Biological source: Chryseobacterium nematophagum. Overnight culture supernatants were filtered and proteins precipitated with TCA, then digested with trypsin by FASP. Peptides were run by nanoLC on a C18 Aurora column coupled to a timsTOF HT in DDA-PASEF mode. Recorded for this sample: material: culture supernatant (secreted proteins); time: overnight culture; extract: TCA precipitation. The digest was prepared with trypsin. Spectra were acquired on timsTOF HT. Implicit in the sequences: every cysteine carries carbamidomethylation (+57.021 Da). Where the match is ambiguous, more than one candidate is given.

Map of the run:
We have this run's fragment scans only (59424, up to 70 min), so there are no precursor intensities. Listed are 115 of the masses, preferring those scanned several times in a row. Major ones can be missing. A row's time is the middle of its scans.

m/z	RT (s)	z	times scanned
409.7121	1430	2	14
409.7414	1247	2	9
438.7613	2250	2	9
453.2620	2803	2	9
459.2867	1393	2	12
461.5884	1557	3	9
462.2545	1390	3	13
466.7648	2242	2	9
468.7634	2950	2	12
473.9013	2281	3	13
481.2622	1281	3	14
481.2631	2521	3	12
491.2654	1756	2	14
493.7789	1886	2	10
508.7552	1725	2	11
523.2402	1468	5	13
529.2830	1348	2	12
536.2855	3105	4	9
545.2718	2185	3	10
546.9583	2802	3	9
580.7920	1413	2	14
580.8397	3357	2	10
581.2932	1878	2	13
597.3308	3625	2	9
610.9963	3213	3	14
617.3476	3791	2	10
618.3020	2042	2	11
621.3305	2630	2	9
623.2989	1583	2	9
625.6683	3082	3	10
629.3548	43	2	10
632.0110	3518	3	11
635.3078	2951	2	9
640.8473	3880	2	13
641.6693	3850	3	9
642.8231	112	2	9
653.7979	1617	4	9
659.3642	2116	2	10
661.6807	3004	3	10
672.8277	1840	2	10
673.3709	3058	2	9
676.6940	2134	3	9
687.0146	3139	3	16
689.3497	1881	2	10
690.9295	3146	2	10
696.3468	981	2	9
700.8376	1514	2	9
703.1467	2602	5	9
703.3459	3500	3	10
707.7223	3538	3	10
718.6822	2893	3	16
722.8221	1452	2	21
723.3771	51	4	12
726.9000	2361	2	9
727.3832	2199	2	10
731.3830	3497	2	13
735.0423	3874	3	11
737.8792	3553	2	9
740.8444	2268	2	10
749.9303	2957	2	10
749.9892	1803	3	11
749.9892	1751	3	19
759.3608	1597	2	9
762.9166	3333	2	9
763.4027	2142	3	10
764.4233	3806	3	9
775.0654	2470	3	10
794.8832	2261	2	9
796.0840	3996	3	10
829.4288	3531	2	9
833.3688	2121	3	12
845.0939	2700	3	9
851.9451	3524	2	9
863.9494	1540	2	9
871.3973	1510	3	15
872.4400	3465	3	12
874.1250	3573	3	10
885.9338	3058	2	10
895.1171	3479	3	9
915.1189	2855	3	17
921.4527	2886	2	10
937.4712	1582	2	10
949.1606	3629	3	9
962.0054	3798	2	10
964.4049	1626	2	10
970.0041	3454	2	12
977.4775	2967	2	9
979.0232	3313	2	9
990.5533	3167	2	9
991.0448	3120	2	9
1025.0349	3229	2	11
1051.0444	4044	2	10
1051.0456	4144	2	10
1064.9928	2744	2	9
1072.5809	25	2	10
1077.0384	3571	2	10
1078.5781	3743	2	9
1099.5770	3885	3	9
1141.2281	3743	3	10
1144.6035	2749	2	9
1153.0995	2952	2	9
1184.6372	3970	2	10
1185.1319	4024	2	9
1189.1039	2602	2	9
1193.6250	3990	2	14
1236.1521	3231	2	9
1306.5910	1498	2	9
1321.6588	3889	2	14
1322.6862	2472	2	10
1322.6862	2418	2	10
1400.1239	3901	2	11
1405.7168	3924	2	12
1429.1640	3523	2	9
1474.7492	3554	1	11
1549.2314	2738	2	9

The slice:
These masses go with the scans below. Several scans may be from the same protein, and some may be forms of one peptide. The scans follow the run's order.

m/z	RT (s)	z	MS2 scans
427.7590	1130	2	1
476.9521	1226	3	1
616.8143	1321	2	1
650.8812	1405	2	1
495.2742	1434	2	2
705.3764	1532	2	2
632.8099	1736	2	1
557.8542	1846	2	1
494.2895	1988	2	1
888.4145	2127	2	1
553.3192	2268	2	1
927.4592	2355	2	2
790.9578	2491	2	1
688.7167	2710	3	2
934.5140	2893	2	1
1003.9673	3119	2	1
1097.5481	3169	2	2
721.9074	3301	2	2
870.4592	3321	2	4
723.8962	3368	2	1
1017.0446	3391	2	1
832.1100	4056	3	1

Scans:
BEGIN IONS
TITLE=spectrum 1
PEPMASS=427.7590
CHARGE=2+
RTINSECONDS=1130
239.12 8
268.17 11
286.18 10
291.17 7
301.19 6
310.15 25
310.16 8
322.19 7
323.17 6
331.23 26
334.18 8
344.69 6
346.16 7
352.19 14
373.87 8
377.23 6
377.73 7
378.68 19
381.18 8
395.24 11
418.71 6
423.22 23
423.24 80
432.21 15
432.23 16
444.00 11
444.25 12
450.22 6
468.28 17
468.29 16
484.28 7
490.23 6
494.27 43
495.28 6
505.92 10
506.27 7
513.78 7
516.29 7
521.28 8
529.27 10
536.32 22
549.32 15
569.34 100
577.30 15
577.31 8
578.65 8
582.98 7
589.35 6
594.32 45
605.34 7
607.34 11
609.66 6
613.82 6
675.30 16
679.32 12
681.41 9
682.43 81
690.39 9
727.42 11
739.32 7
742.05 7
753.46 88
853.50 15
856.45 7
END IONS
Assigned peaks: y3 = 331.23; y4 = 468.29; y5 = 569.34; y6 = 682.43; y7 = 753.46; b3 = 286.18; b3-H2O = 268.17; b5-H2O = 506.27; b6-H2O = 577.31; b7-H2O = 690.39; HAI internal = 322.19
Peptide call: TAITHAIK (0.99)
From: Phenylalanine--tRNA ligase beta subunit (pheT, A0A3M7TGJ8)

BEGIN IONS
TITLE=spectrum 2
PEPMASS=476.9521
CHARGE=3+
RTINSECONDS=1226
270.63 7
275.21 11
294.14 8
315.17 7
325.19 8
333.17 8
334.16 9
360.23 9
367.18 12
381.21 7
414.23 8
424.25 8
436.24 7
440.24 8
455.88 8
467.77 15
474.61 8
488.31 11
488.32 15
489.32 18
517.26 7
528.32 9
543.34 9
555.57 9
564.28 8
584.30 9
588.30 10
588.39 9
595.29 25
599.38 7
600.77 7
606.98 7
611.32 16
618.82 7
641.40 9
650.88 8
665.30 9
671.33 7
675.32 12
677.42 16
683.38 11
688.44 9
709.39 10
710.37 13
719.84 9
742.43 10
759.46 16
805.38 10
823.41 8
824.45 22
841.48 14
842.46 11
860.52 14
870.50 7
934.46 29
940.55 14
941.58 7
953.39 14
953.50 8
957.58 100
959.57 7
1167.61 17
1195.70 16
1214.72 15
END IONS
Assigned peaks: y2 = 275.21; y4 = 488.31; y6 = 688.44; y7 = 759.46; y8 = 860.52; y9 = 957.58; y10^2 = 543.34; y11 = 1214.72; b8 = 842.46; y9-NH3 = 940.55; b8-H2O = 824.45; TVN internal = 315.17; PTATVN internal = 584.30
Peptide call: TLEKPTATVNVKK (0.99)
From: PorT family protein (D1632_14215, A0A3M7L945)

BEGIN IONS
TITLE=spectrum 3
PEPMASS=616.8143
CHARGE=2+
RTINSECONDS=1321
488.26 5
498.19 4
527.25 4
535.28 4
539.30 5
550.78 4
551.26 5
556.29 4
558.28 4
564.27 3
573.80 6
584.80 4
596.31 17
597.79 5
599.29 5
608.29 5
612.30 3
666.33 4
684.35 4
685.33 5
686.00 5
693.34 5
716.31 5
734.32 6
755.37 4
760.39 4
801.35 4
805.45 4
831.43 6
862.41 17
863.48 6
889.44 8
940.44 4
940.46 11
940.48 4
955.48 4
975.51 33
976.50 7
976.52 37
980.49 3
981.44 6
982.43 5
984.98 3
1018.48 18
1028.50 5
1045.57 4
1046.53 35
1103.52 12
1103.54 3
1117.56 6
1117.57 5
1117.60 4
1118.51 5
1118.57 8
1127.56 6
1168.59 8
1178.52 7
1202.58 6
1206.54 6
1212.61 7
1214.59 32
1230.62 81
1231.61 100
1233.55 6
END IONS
Assigned peaks: no assignments
Peptide call: not identified

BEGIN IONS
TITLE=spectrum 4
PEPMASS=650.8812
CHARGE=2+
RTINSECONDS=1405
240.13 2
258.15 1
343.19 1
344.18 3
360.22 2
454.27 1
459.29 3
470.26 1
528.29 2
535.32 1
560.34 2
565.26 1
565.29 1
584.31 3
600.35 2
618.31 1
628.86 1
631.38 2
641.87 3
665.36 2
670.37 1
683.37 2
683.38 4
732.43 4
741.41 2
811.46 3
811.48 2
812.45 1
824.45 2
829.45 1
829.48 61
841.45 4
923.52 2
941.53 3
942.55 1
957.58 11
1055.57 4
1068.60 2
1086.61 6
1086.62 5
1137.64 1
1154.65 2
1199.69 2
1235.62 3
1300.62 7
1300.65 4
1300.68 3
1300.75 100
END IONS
Compared with scan 2, the neutral mass is about 128.09 Da lighter. Moved by the same mass: that scan's y4 to 360.22 (y3 here), y7 to 631.38 (y6 here), y8 to 732.43 (y7 here), y9 to 829.48 (y8 here), y11 to 1086.61 (y10 here).
Assigned peaks: y3 = 360.22; y4 = 459.29; y5 = 560.34; y6 = 631.38; y7 = 732.43; y8 = 829.48; y9 = 957.58; y10 = 1086.61; y11 = 1199.69; y11^2 = 600.35; b3 = 344.18; b6 = 670.37; b7 = 741.41; b9 = 941.53; b10 = 1055.57; b10^2 = 528.29; b11 = 1154.65; y3-NH3 = 343.19; y8-H2O = 811.46; y8-NH3 = 812.45; y10-H2O = 1068.60; b4-H2O = 454.27; b8-H2O = 824.45; b9-H2O = 923.52; precursor-H2O^2 = 641.87; precursor = 1300.75; EK-H2O internal = 240.13; EK internal = 258.15; PTATV internal = 470.26; PTATVN internal = 584.31
Peptide call: TLEKPTATVNVK (0.99)
From: PorT family protein (D1632_14215, A0A3M7L945)

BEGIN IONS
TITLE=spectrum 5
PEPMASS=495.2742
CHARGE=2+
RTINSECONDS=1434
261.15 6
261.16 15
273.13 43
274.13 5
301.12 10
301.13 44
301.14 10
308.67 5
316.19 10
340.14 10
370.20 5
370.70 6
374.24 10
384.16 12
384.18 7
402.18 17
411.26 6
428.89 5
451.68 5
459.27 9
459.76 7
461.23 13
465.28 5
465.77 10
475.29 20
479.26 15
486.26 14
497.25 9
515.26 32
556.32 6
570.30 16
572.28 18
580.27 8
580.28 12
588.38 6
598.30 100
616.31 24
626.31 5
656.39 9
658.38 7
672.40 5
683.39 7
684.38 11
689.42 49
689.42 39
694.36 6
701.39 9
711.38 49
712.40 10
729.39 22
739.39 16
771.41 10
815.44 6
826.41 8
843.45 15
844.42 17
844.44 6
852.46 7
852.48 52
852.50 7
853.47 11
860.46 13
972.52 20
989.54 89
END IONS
Assigned peaks: y2 = 261.15; y3 = 374.24; y4 = 475.29; y5 = 588.38; y6 = 689.42; y7 = 852.48; b2 = 301.13; b3 = 402.18; b4 = 515.26; b5 = 616.31; b6 = 729.39; b7 = 843.45; y6-NH3 = 672.40; b3-H2O = 384.16; b4-H2O = 497.25; b5-H2O = 598.30; b6-H2O = 711.38; b7-NH3 = 826.41; a2 = 273.13; a6 = 701.39; a7 = 815.44; precursor-H2O^2 = 486.26; precursor = 989.54
Peptide call: HYTLTINK (0.99)
From: WG repeat-containing protein (D1632_02405, A0A3M7LFH4)

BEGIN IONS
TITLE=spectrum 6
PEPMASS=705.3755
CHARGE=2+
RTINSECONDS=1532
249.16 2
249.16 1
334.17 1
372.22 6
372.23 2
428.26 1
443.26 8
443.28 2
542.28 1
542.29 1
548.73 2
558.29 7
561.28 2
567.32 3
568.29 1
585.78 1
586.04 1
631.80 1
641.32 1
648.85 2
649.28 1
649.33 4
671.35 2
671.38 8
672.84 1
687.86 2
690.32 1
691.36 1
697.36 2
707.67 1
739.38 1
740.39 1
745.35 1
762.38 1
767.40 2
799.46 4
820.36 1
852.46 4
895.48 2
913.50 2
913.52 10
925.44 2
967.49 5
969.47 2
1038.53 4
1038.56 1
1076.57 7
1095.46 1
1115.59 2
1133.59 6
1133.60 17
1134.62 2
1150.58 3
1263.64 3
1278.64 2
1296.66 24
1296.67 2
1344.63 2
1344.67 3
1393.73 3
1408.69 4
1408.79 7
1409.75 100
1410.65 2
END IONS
Assigned peaks: y3 = 372.22; y4 = 443.26; y5 = 558.29; y6 = 671.38; y7 = 799.46; y8 = 913.52; y9 = 1076.57; y10 = 1133.59; y11 = 1296.66; b3 = 334.17; b6 = 739.38; b7 = 852.46; b8 = 967.49; b9 = 1038.53; b10^2 = 568.29; b11 = 1263.64; y8-H2O = 895.48; y10-H2O = 1115.59; y11-H2O = 1278.64; a2 = 249.16; precursor = 1409.75
Peptide call: IYGYNKIDAPQK (0.99)
From: Phenylalanine--tRNA ligase beta subunit (pheT, A0A3M7TGJ8)

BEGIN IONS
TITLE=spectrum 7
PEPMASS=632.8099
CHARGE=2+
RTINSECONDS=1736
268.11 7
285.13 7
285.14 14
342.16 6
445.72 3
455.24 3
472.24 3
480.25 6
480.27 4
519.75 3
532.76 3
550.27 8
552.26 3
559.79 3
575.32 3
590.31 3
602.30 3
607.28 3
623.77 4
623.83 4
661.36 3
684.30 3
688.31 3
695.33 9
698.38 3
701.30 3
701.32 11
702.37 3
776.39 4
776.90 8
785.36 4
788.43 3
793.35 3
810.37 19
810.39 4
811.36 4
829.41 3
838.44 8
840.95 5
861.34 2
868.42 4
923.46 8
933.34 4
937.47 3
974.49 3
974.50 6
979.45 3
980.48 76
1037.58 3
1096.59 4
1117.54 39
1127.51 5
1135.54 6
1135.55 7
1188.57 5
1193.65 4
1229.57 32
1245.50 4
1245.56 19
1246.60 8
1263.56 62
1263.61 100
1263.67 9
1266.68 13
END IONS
Assigned peaks: y4 = 480.25; y7 = 810.37; y8 = 923.46; y9 = 980.48; y10 = 1117.54; b2 = 285.14; b3 = 342.16; b4 = 455.24; b7 = 785.36; y7-NH3 = 793.35; y10-H2O^2 = 550.27; b5-NH3 = 552.26
Peptide call: FHGLNTDASFR (0.99)
From: Phenylalanine--tRNA ligase beta subunit (pheT, A0A3M7TGJ8)

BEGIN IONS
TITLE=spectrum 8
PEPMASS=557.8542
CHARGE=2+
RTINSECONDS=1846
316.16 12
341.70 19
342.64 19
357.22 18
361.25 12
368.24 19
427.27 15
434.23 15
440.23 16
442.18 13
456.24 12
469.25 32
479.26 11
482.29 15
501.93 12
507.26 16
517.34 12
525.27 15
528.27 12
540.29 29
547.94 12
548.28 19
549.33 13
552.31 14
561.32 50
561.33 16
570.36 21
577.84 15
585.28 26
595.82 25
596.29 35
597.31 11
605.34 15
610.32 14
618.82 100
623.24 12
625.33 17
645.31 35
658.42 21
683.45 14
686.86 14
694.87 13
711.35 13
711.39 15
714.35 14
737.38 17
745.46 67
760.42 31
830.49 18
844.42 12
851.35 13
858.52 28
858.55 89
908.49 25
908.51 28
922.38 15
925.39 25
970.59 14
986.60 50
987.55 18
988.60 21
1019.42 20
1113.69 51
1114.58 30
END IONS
Assigned peaks: y6 = 658.42; y7 = 745.46; y8 = 858.55; y9 = 986.60; b5 = 570.36; b6 = 683.45; y3-NH3 = 316.16; precursor-NH3^2 = 549.33
Peptide call: KQLSLLVTGR (0.99)
From: Phenylalanine--tRNA ligase beta subunit (pheT, A0A3M7TGJ8)

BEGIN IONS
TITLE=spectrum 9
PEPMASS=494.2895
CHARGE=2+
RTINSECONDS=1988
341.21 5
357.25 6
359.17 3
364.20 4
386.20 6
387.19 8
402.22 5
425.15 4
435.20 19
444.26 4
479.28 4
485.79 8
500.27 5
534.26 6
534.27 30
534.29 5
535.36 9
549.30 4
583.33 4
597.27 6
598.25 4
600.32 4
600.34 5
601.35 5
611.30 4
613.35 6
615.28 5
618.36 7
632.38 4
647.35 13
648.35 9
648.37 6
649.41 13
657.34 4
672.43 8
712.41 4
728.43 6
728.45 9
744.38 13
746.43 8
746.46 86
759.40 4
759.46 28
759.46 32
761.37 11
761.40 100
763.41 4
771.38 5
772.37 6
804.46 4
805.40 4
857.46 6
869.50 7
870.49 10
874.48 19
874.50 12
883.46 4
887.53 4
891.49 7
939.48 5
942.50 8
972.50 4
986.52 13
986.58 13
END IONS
Assigned peaks: y4 = 435.20; y5 = 534.27; y6 = 647.35; y7 = 761.40; y8 = 874.48; y8-NH3 = 857.46; b5-H2O = 535.36
Peptide call: ILNIVCGAK (0.99)
From: Phenylalanine--tRNA ligase beta subunit (pheT, A0A3M7TGJ8)

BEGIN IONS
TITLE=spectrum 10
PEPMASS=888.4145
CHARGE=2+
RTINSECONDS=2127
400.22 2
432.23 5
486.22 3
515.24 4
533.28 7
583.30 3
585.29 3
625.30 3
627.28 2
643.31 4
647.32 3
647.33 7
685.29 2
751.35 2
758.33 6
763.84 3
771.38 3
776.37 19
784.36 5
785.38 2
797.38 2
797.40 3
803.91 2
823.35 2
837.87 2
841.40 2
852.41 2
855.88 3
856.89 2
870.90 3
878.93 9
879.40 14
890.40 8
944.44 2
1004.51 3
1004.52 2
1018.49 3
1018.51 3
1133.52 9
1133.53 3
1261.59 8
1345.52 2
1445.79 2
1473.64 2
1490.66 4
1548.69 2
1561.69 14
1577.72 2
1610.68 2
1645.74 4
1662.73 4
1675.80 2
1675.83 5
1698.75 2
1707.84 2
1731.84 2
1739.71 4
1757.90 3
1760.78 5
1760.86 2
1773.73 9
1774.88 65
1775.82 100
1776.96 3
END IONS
Assigned peaks: y3 = 432.23; y4 = 533.28; y5 = 647.32; y6 = 776.37; y8 = 1018.49; y9 = 1133.52; y10 = 1261.59; y12 = 1490.66; y13 = 1561.69; y14 = 1662.73; b4 = 400.22; b5 = 515.24; b6 = 643.31; b7 = 758.33; y12-NH3 = 1473.64; y14-NH3 = 1645.74; y14-NH3^2 = 823.35; b6-H2O = 625.30; precursor-H2O^2 = 879.40; precursor = 1775.82; QDEL internal = 486.22
Peptide call: LTANDQDELENTWAR (0.99)
From: Phenylalanine--tRNA ligase beta subunit (pheT, A0A3M7TGJ8)

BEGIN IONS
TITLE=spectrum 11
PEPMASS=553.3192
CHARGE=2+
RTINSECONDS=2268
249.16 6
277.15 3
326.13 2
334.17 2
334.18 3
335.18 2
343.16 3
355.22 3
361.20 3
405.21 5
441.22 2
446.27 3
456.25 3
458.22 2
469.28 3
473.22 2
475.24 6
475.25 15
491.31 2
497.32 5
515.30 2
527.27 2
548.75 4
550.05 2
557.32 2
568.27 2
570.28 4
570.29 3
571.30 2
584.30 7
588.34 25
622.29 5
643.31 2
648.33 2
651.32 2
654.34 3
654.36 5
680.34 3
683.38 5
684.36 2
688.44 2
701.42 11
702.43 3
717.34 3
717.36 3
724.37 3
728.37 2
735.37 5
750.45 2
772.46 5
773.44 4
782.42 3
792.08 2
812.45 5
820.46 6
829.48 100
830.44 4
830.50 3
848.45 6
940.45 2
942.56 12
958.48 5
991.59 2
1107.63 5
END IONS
Assigned peaks: y3 = 361.20; y4 = 475.25; y5 = 588.34; y6 = 701.42; y7 = 772.46; y8 = 829.48; y9 = 942.56; b2 = 277.15; b3 = 334.17; b4 = 405.21; y4-NH3 = 458.22; y5-NH3 = 571.30; y8-NH3 = 812.45; a2 = 249.16; IIND internal = 456.25
Peptide call: YIGAIINDVK (0.99)
From: Phenylalanine--tRNA ligase beta subunit (pheT, A0A3M7TGJ8)

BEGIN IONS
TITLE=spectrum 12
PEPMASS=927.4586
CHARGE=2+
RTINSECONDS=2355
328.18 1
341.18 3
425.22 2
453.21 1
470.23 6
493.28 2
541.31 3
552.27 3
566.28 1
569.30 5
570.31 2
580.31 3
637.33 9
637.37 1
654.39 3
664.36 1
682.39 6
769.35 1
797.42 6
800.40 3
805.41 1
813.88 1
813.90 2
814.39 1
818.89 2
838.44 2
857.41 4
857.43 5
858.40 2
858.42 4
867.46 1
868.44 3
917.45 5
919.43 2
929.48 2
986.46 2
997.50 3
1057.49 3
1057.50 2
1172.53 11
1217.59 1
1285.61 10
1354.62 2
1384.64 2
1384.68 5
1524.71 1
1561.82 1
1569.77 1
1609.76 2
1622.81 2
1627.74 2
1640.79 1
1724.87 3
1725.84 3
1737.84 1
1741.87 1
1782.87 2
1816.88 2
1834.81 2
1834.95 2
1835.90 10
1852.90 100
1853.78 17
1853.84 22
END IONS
Assigned peaks: y4 = 493.28; y5 = 580.31; y6 = 637.33; y7 = 800.40; y8 = 857.41; y9 = 986.46; y10 = 1057.50; y11 = 1172.53; y12 = 1285.61; y13 = 1384.68; y15 = 1569.77; y16^2 = 813.90; y17 = 1725.84; y18 = 1782.87; b6 = 470.23; b7 = 569.30; b8 = 682.39; b9 = 797.42; b10 = 868.44; b11 = 997.50; b13 = 1217.59; y16-NH3 = 1609.76; b6-NH3 = 453.21; b7-NH3 = 552.27; a7 = 541.31; a8 = 654.39; y8 isotope = 858.42
Peptide call: AGVGGQVLDAEGYGSQFAK (0.99)
From: DUF937 domain-containing protein (D1631_13205, A0A3M7TJI8)

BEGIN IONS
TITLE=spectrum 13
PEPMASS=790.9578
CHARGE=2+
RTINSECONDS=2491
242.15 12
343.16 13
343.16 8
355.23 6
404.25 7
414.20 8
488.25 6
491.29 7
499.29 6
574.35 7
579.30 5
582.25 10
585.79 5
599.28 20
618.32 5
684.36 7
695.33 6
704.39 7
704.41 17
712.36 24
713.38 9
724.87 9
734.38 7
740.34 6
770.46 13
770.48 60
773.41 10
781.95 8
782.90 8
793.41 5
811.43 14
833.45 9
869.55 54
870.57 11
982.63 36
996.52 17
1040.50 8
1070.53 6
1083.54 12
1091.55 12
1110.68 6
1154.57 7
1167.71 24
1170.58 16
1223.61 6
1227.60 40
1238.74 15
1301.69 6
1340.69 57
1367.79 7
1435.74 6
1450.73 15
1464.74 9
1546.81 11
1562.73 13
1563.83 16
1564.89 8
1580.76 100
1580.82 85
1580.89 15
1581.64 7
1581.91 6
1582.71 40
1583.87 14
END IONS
Assigned peaks: y4 = 404.25; y6 = 574.35; y8 = 770.48; y9 = 869.55; y10 = 982.63; y11 = 1110.68; y12 = 1167.71; y13 = 1238.74; y14 = 1367.79; b3 = 343.16; b4 = 414.20; b6 = 599.28; b7 = 712.36; b8 = 811.43; b6-NH3 = 582.25; b7-NH3 = 695.33; b8-H2O = 793.41; a7 = 684.36; precursor-H2O^2 = 781.95
Peptide call: NVEAGQIVPVAVVGTK (0.99)
From: Phenylalanine--tRNA ligase beta subunit (pheT, A0A3M7TGJ8)

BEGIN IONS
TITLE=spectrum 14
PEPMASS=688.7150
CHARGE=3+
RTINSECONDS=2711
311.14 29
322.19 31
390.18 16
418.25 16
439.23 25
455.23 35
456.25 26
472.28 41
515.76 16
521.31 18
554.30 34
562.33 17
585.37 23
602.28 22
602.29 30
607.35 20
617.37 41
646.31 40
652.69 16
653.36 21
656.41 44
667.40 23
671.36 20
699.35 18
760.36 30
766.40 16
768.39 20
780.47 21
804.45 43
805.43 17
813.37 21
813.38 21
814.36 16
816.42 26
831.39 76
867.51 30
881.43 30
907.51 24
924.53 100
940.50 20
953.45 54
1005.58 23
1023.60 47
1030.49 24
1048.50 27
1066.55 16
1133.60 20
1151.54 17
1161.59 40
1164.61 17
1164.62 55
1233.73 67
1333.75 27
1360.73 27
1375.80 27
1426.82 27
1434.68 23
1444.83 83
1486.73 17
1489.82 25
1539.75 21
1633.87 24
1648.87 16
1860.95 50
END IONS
Assigned peaks: y4 = 455.23; y5 = 554.30; y6 = 667.40; y7 = 780.47; y8 = 867.51; y9 = 924.53; y10 = 1023.60; y12 = 1233.73; y12^2 = 617.37; y14 = 1444.83; y15^2 = 804.45; y18^2 = 940.50; b8 = 831.39; y9-NH3 = 907.51; y10-H2O = 1005.58; y14-H2O = 1426.82; b5-H2O = 439.23; b6-H2O = 602.29; b7-H2O = 699.35; b8-H2O = 813.38; b8-NH3 = 814.36; PNPLV internal = 521.31
Peptide call: ALGNTYPNPLVGSIIVHNGK (0.99)
From: Riboflavin biosynthesis protein RibD (ribD, A0A3M7LDQ0)

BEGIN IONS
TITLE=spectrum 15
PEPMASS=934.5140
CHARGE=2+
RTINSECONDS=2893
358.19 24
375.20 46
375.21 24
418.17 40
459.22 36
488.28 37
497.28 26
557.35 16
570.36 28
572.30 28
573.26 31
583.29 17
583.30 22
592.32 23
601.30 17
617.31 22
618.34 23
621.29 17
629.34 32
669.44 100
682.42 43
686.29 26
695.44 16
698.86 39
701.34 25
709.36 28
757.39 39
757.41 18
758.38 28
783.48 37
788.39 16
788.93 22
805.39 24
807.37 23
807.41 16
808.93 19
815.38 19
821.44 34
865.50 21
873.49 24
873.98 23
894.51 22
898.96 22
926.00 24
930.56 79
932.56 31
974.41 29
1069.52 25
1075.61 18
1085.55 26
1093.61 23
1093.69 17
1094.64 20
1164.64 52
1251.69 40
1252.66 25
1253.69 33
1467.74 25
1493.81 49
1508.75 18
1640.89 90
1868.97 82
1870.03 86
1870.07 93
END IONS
Assigned peaks: y6 = 669.44; y7 = 783.48; y8 = 930.56; y9 = 1093.61; y10 = 1164.64; y11 = 1251.69; y13 = 1493.81; y14 = 1640.89; b3 = 375.20; b4 = 488.28; b7-H2O = 757.39; b7-NH3 = 758.38; precursor-NH3^2 = 926.00
Peptide call: NIFLESAYFNPVAVRK (0.99)
From: Phenylalanine--tRNA ligase beta subunit (pheT, A0A3M7TGJ8)

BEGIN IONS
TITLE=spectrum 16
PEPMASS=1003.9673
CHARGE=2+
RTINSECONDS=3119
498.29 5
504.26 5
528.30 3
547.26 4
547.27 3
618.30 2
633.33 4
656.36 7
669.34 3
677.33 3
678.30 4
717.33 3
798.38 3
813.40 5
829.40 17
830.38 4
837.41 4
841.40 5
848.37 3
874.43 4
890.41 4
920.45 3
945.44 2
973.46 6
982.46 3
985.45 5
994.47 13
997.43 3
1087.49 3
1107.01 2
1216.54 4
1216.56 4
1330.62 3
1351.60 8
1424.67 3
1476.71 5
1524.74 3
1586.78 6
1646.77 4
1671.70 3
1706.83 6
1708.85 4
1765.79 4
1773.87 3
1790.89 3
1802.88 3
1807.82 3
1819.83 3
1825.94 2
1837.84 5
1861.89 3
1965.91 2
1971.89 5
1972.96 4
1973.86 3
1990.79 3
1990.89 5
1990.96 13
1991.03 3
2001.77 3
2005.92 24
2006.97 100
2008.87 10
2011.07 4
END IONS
Assigned peaks: y4 = 504.26; y5 = 618.30; y7 = 829.40; y9 = 973.46; y10 = 1087.49; y11 = 1216.54; y14 = 1646.77; b4 = 547.27; b5 = 678.30; b7 = 920.45
Peptide call: NVFWMLENGSPNNPTMR (0.90)
From: Cytochrome C (D1632_16880, A0A3M7L5I2)

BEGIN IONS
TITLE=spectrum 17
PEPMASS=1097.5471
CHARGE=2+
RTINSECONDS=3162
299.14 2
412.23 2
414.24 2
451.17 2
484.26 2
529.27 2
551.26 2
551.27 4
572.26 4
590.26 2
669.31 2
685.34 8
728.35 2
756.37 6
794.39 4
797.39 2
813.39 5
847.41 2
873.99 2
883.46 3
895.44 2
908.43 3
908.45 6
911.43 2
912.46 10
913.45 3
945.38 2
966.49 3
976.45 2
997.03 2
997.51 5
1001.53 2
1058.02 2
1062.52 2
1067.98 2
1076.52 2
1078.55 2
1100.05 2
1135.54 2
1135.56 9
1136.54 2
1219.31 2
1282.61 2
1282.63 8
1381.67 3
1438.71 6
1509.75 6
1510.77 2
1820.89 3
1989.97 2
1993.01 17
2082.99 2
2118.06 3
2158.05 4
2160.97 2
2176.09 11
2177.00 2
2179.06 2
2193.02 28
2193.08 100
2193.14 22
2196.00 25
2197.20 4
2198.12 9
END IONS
Assigned peaks: y5 = 551.27; y8 = 794.39; y9 = 908.43; y11 = 1078.55; y12 = 1135.56; y13 = 1282.63; y14 = 1381.67; y15 = 1438.71; y16 = 1509.75; y20 = 1993.01; y20^2 = 997.03; b3 = 299.14; b4 = 412.23; b5 = 572.26; b6 = 685.34; b7 = 756.37; b8 = 813.39; b9 = 912.46; b9-NH3 = 895.44; PLCI internal = 484.26
Peptide call: SNPLCIAGVFGGINSGVSSETK (0.99)
From: Phenylalanine--tRNA ligase beta subunit (pheT, A0A3M7TGJ8)

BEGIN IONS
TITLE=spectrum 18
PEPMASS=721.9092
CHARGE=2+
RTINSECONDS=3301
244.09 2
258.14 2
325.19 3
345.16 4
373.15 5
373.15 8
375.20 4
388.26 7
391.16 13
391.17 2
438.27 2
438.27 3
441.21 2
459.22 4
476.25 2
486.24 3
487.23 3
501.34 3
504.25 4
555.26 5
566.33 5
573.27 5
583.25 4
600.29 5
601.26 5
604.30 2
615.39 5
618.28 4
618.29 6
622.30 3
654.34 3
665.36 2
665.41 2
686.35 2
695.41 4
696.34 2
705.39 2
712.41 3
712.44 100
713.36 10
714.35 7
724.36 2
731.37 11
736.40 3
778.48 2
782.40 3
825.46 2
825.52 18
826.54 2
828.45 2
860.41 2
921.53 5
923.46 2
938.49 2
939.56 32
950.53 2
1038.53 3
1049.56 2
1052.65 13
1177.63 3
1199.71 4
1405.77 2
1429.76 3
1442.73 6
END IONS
Assigned peaks: y3 = 388.26; y4 = 501.34; y5 = 615.39; y6 = 712.44; y7 = 825.52; y8 = 939.56; y9 = 1052.65; y10 = 1199.71; b2 = 244.09; b3 = 391.16; b4 = 504.25; b5 = 618.29; b6 = 731.37; y2-NH3 = 258.14; y6-NH3 = 695.41; b3-H2O = 373.15; b4-H2O = 486.24; b5-H2O = 600.29; b5-NH3 = 601.26; b6-H2O = 713.36; b6-NH3 = 714.35; b9-NH3 = 1038.53; a4 = 476.25; NIP internal = 325.19; NFL internal = 375.20; LNIP internal = 438.27; PNILQ internal = 566.33
Peptide call: ENFLNIPNILQK (0.99)
From: WG repeat-containing protein (D1632_02405, A0A3M7LFH4)

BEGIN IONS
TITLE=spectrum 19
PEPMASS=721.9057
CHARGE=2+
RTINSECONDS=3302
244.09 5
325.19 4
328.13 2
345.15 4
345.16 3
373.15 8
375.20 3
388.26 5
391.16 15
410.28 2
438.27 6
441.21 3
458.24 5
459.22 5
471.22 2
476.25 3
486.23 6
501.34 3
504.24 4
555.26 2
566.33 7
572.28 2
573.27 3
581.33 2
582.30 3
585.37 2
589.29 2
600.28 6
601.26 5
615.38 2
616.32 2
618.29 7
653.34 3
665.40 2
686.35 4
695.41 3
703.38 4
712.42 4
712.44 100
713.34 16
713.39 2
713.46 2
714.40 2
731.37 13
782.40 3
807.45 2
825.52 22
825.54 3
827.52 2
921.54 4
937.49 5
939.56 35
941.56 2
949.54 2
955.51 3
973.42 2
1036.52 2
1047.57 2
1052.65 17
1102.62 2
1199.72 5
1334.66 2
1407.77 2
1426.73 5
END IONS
Same precursor as scan 18 and at about the same time. Recurring here: that scan's y3, y4, y5, y6, y7, y8, y9 and y10.
Assigned peaks: y3 = 388.26; y4 = 501.34; y5 = 615.38; y6 = 712.44; y7 = 825.52; y8 = 939.56; y9 = 1052.65; y10 = 1199.72; b2 = 244.09; b3 = 391.16; b4 = 504.24; b5 = 618.29; b6 = 731.37; y6-NH3 = 695.41; b3-H2O = 373.15; b4-H2O = 486.23; b5-H2O = 600.28; b5-NH3 = 601.26; a4 = 476.25; a6 = 703.38; precursor-NH3^2 = 713.39; NIP internal = 325.19; NFL internal = 375.20; LNIP internal = 438.27; PNILQ internal = 566.33
Peptide call: ENFLNIPNILQK (0.99)
From: WG repeat-containing protein (D1632_02405, A0A3M7LFH4)

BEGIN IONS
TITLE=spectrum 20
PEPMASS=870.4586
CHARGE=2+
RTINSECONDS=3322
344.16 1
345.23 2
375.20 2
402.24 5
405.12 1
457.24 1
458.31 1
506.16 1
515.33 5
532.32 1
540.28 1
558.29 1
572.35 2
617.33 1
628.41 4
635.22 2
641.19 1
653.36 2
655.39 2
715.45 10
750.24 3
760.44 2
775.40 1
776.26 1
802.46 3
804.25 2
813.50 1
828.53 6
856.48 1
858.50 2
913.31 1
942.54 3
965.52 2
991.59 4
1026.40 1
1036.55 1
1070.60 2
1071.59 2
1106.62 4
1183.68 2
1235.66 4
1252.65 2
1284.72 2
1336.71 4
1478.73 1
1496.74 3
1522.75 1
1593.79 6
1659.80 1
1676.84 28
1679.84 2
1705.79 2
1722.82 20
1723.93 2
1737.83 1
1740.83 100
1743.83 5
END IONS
Assigned peaks: y3 = 345.23; y6 = 655.39; y7 = 802.46; y8 = 965.52; y9 = 1036.55; b3 = 375.20; b5 = 617.33; b7 = 775.40
Peptide call: NIFLESAYFNPVAVR (0.90)
From: Phenylalanine--tRNA ligase beta subunit (pheT, A0A3M7TGJ8)
Probable co-eluting peptide: M(ox)PCTEDYLSLILNR, charge 2, m/z 870.92; its peaks: y3 = 402.24; b3 = 405.12; y4 = 515.33; y5 = 628.41; b5 = 635.22; y6 = 715.45; b6 = 750.24; y7 = 828.53; b7 = 913.31; y8 = 991.59; b8 = 1026.40; y9 = 1106.62; y10 = 1235.66; y11 = 1336.71; y12 = 1496.74; y13 = 1593.79

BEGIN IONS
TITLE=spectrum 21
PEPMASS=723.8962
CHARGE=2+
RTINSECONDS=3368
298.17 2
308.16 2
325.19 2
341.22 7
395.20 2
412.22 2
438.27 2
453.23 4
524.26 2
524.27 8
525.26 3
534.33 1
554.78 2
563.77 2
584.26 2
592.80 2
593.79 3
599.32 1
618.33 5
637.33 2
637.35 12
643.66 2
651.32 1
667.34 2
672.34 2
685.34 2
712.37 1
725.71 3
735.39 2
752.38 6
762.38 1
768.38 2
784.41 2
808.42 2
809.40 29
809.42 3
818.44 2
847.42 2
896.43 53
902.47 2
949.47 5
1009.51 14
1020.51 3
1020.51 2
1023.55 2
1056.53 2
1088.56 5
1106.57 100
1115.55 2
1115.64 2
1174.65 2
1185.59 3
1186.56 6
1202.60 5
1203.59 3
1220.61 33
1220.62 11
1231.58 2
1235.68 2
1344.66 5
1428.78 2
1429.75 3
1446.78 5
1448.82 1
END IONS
Assigned peaks: y3 = 453.23; y4 = 524.27; y5 = 637.35; y6 = 752.38; y7 = 809.40; y8 = 896.43; y9 = 1009.51; y10 = 1106.57; y11 = 1220.61; y12^2 = 667.34; b3 = 341.22; b4 = 438.27; y10-H2O = 1088.56; y11-H2O = 1202.60; y11-NH3 = 1203.59; b5-NH3 = 534.33; precursor = 1446.78; PLS internal = 298.17; LNP internal = 325.19; NPLS internal = 412.22
Peptide call: LLNPLSGDLAFMR (0.99)
From: Phenylalanine--tRNA ligase beta subunit (pheT, A0A3M7TGJ8)

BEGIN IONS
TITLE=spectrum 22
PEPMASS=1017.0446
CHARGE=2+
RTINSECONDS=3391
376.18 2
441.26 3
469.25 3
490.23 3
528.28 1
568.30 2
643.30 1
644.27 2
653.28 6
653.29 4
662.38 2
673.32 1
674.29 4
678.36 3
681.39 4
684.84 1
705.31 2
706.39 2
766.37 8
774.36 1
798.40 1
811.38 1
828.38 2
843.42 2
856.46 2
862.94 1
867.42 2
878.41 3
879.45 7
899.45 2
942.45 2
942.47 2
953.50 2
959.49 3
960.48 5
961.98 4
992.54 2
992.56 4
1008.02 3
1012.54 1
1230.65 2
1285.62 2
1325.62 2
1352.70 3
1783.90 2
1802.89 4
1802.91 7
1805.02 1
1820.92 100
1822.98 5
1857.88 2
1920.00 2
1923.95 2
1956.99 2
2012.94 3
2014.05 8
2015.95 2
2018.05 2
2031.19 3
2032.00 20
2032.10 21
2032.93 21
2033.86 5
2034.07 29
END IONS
Assigned peaks: y4 = 376.18; y5 = 490.23; y6 = 653.29; y7 = 766.37; y8 = 879.45; y9 = 992.54; y12 = 1352.70; y17 = 1820.92; y18 = 1920.00; y18^2 = 960.48; b6 = 568.30; b7 = 681.39; y17-H2O = 1802.91; precursor-H2O^2 = 1008.02
Peptide call: IVPNSGISSWILLYNDGGK (0.99)
From: WG repeat-containing protein (D1632_02405, A0A3M7LFH4)

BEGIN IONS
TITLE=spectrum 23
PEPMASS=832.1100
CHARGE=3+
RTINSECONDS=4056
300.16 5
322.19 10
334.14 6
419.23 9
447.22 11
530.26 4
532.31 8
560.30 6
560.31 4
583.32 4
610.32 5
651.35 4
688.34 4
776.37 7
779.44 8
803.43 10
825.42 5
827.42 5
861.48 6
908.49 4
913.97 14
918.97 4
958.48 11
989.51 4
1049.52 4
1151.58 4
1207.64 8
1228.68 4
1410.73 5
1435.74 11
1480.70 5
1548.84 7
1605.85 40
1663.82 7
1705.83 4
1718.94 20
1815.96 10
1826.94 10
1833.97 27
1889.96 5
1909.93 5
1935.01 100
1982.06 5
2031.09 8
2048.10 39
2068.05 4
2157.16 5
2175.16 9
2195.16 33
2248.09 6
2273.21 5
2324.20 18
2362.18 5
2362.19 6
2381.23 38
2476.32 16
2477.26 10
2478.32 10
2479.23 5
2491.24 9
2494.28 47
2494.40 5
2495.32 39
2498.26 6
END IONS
Assigned peaks: y5 = 651.35; y6 = 779.44; y7 = 908.49; y10 = 1207.64; y12 = 1435.74; y13 = 1548.84; y14 = 1605.85; y14^2 = 803.43; y15 = 1718.94; y16 = 1833.97; y17 = 1935.01; y18 = 2048.10; y19 = 2195.16; y20 = 2324.20; y21 = 2381.23; b3 = 300.16; b4 = 447.22; b5 = 560.30; b7 = 776.37; y16-H2O = 1815.96; y18-NH3 = 2031.09; b17-NH3 = 1826.94; b17-NH3^2 = 913.97; b21-H2O^2 = 1151.58; a4 = 419.23; GEF internal = 334.14
Peptide call: IGEFLTDIGLEVEGIEKFESIR (0.99)
From: Phenylalanine--tRNA ligase beta subunit (pheT, A0A3M7TGJ8)

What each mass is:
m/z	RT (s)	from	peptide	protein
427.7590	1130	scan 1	TAITHAIK	pheT
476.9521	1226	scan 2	TLEKPTATVNVKK	PorT family protein (A0A3M7L945)
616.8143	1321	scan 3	no label	-
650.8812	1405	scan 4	TLEKPTATVNVK	PorT family protein (A0A3M7L945)
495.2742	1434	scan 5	HYTLTINK	WG repeat-containing protein (A0A3M7LFH4)
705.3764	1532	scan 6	IYGYNKIDAPQK	pheT
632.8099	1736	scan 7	FHGLNTDASFR	pheT
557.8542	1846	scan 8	KQLSLLVTGR	pheT
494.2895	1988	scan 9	ILNIVCGAK	pheT
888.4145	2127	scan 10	LTANDQDELENTWAR	pheT
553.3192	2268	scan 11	YIGAIINDVK	pheT
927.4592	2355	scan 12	AGVGGQVLDAEGYGSQFAK	DUF937 domain-containing protein (A0A3M7TJI8)
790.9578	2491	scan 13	NVEAGQIVPVAVVGTK	pheT
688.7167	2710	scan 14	ALGNTYPNPLVGSIIVHNGK	ribD
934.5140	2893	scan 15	NIFLESAYFNPVAVRK	pheT
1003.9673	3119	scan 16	NVFWMLENGSPNNPTMR	Cytochrome C (A0A3M7L5I2)
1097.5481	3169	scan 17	SNPLCIAGVFGGINSGVSSETK	pheT
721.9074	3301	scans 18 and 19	ENFLNIPNILQK	WG repeat-containing protein (A0A3M7LFH4)
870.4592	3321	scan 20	NIFLESAYFNPVAVR	pheT
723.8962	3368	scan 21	LLNPLSGDLAFMR	pheT
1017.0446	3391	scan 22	IVPNSGISSWILLYNDGGK	WG repeat-containing protein (A0A3M7LFH4)
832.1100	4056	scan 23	IGEFLTDIGLEVEGIEKFESIR	pheT

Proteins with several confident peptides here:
- Scans 1, 6, 7, 8, 9, 10, 11, 13, 15, 17, 20, 21 and 23: 13 peptides of Phenylalanine--tRNA ligase beta subunit (pheT, A0A3M7TGJ8). These scans cover residues 21-42, 77-101, 230-239, 323-360, 364-374, 386-393, 483-494, 502-516, 543-555 and 596-605 of its 800 residues.
- Scans 2 and 4: 2 peptides of PorT family protein (D1632_14215, A0A3M7L945). These scans cover residues 78-90 of its 218 residues.
- Scans 5, 18, 19 and 22: 3 peptides of WG repeat-containing protein (D1632_02405, A0A3M7LFH4). These scans cover residues 26-56 and 165-172 of its 224 residues.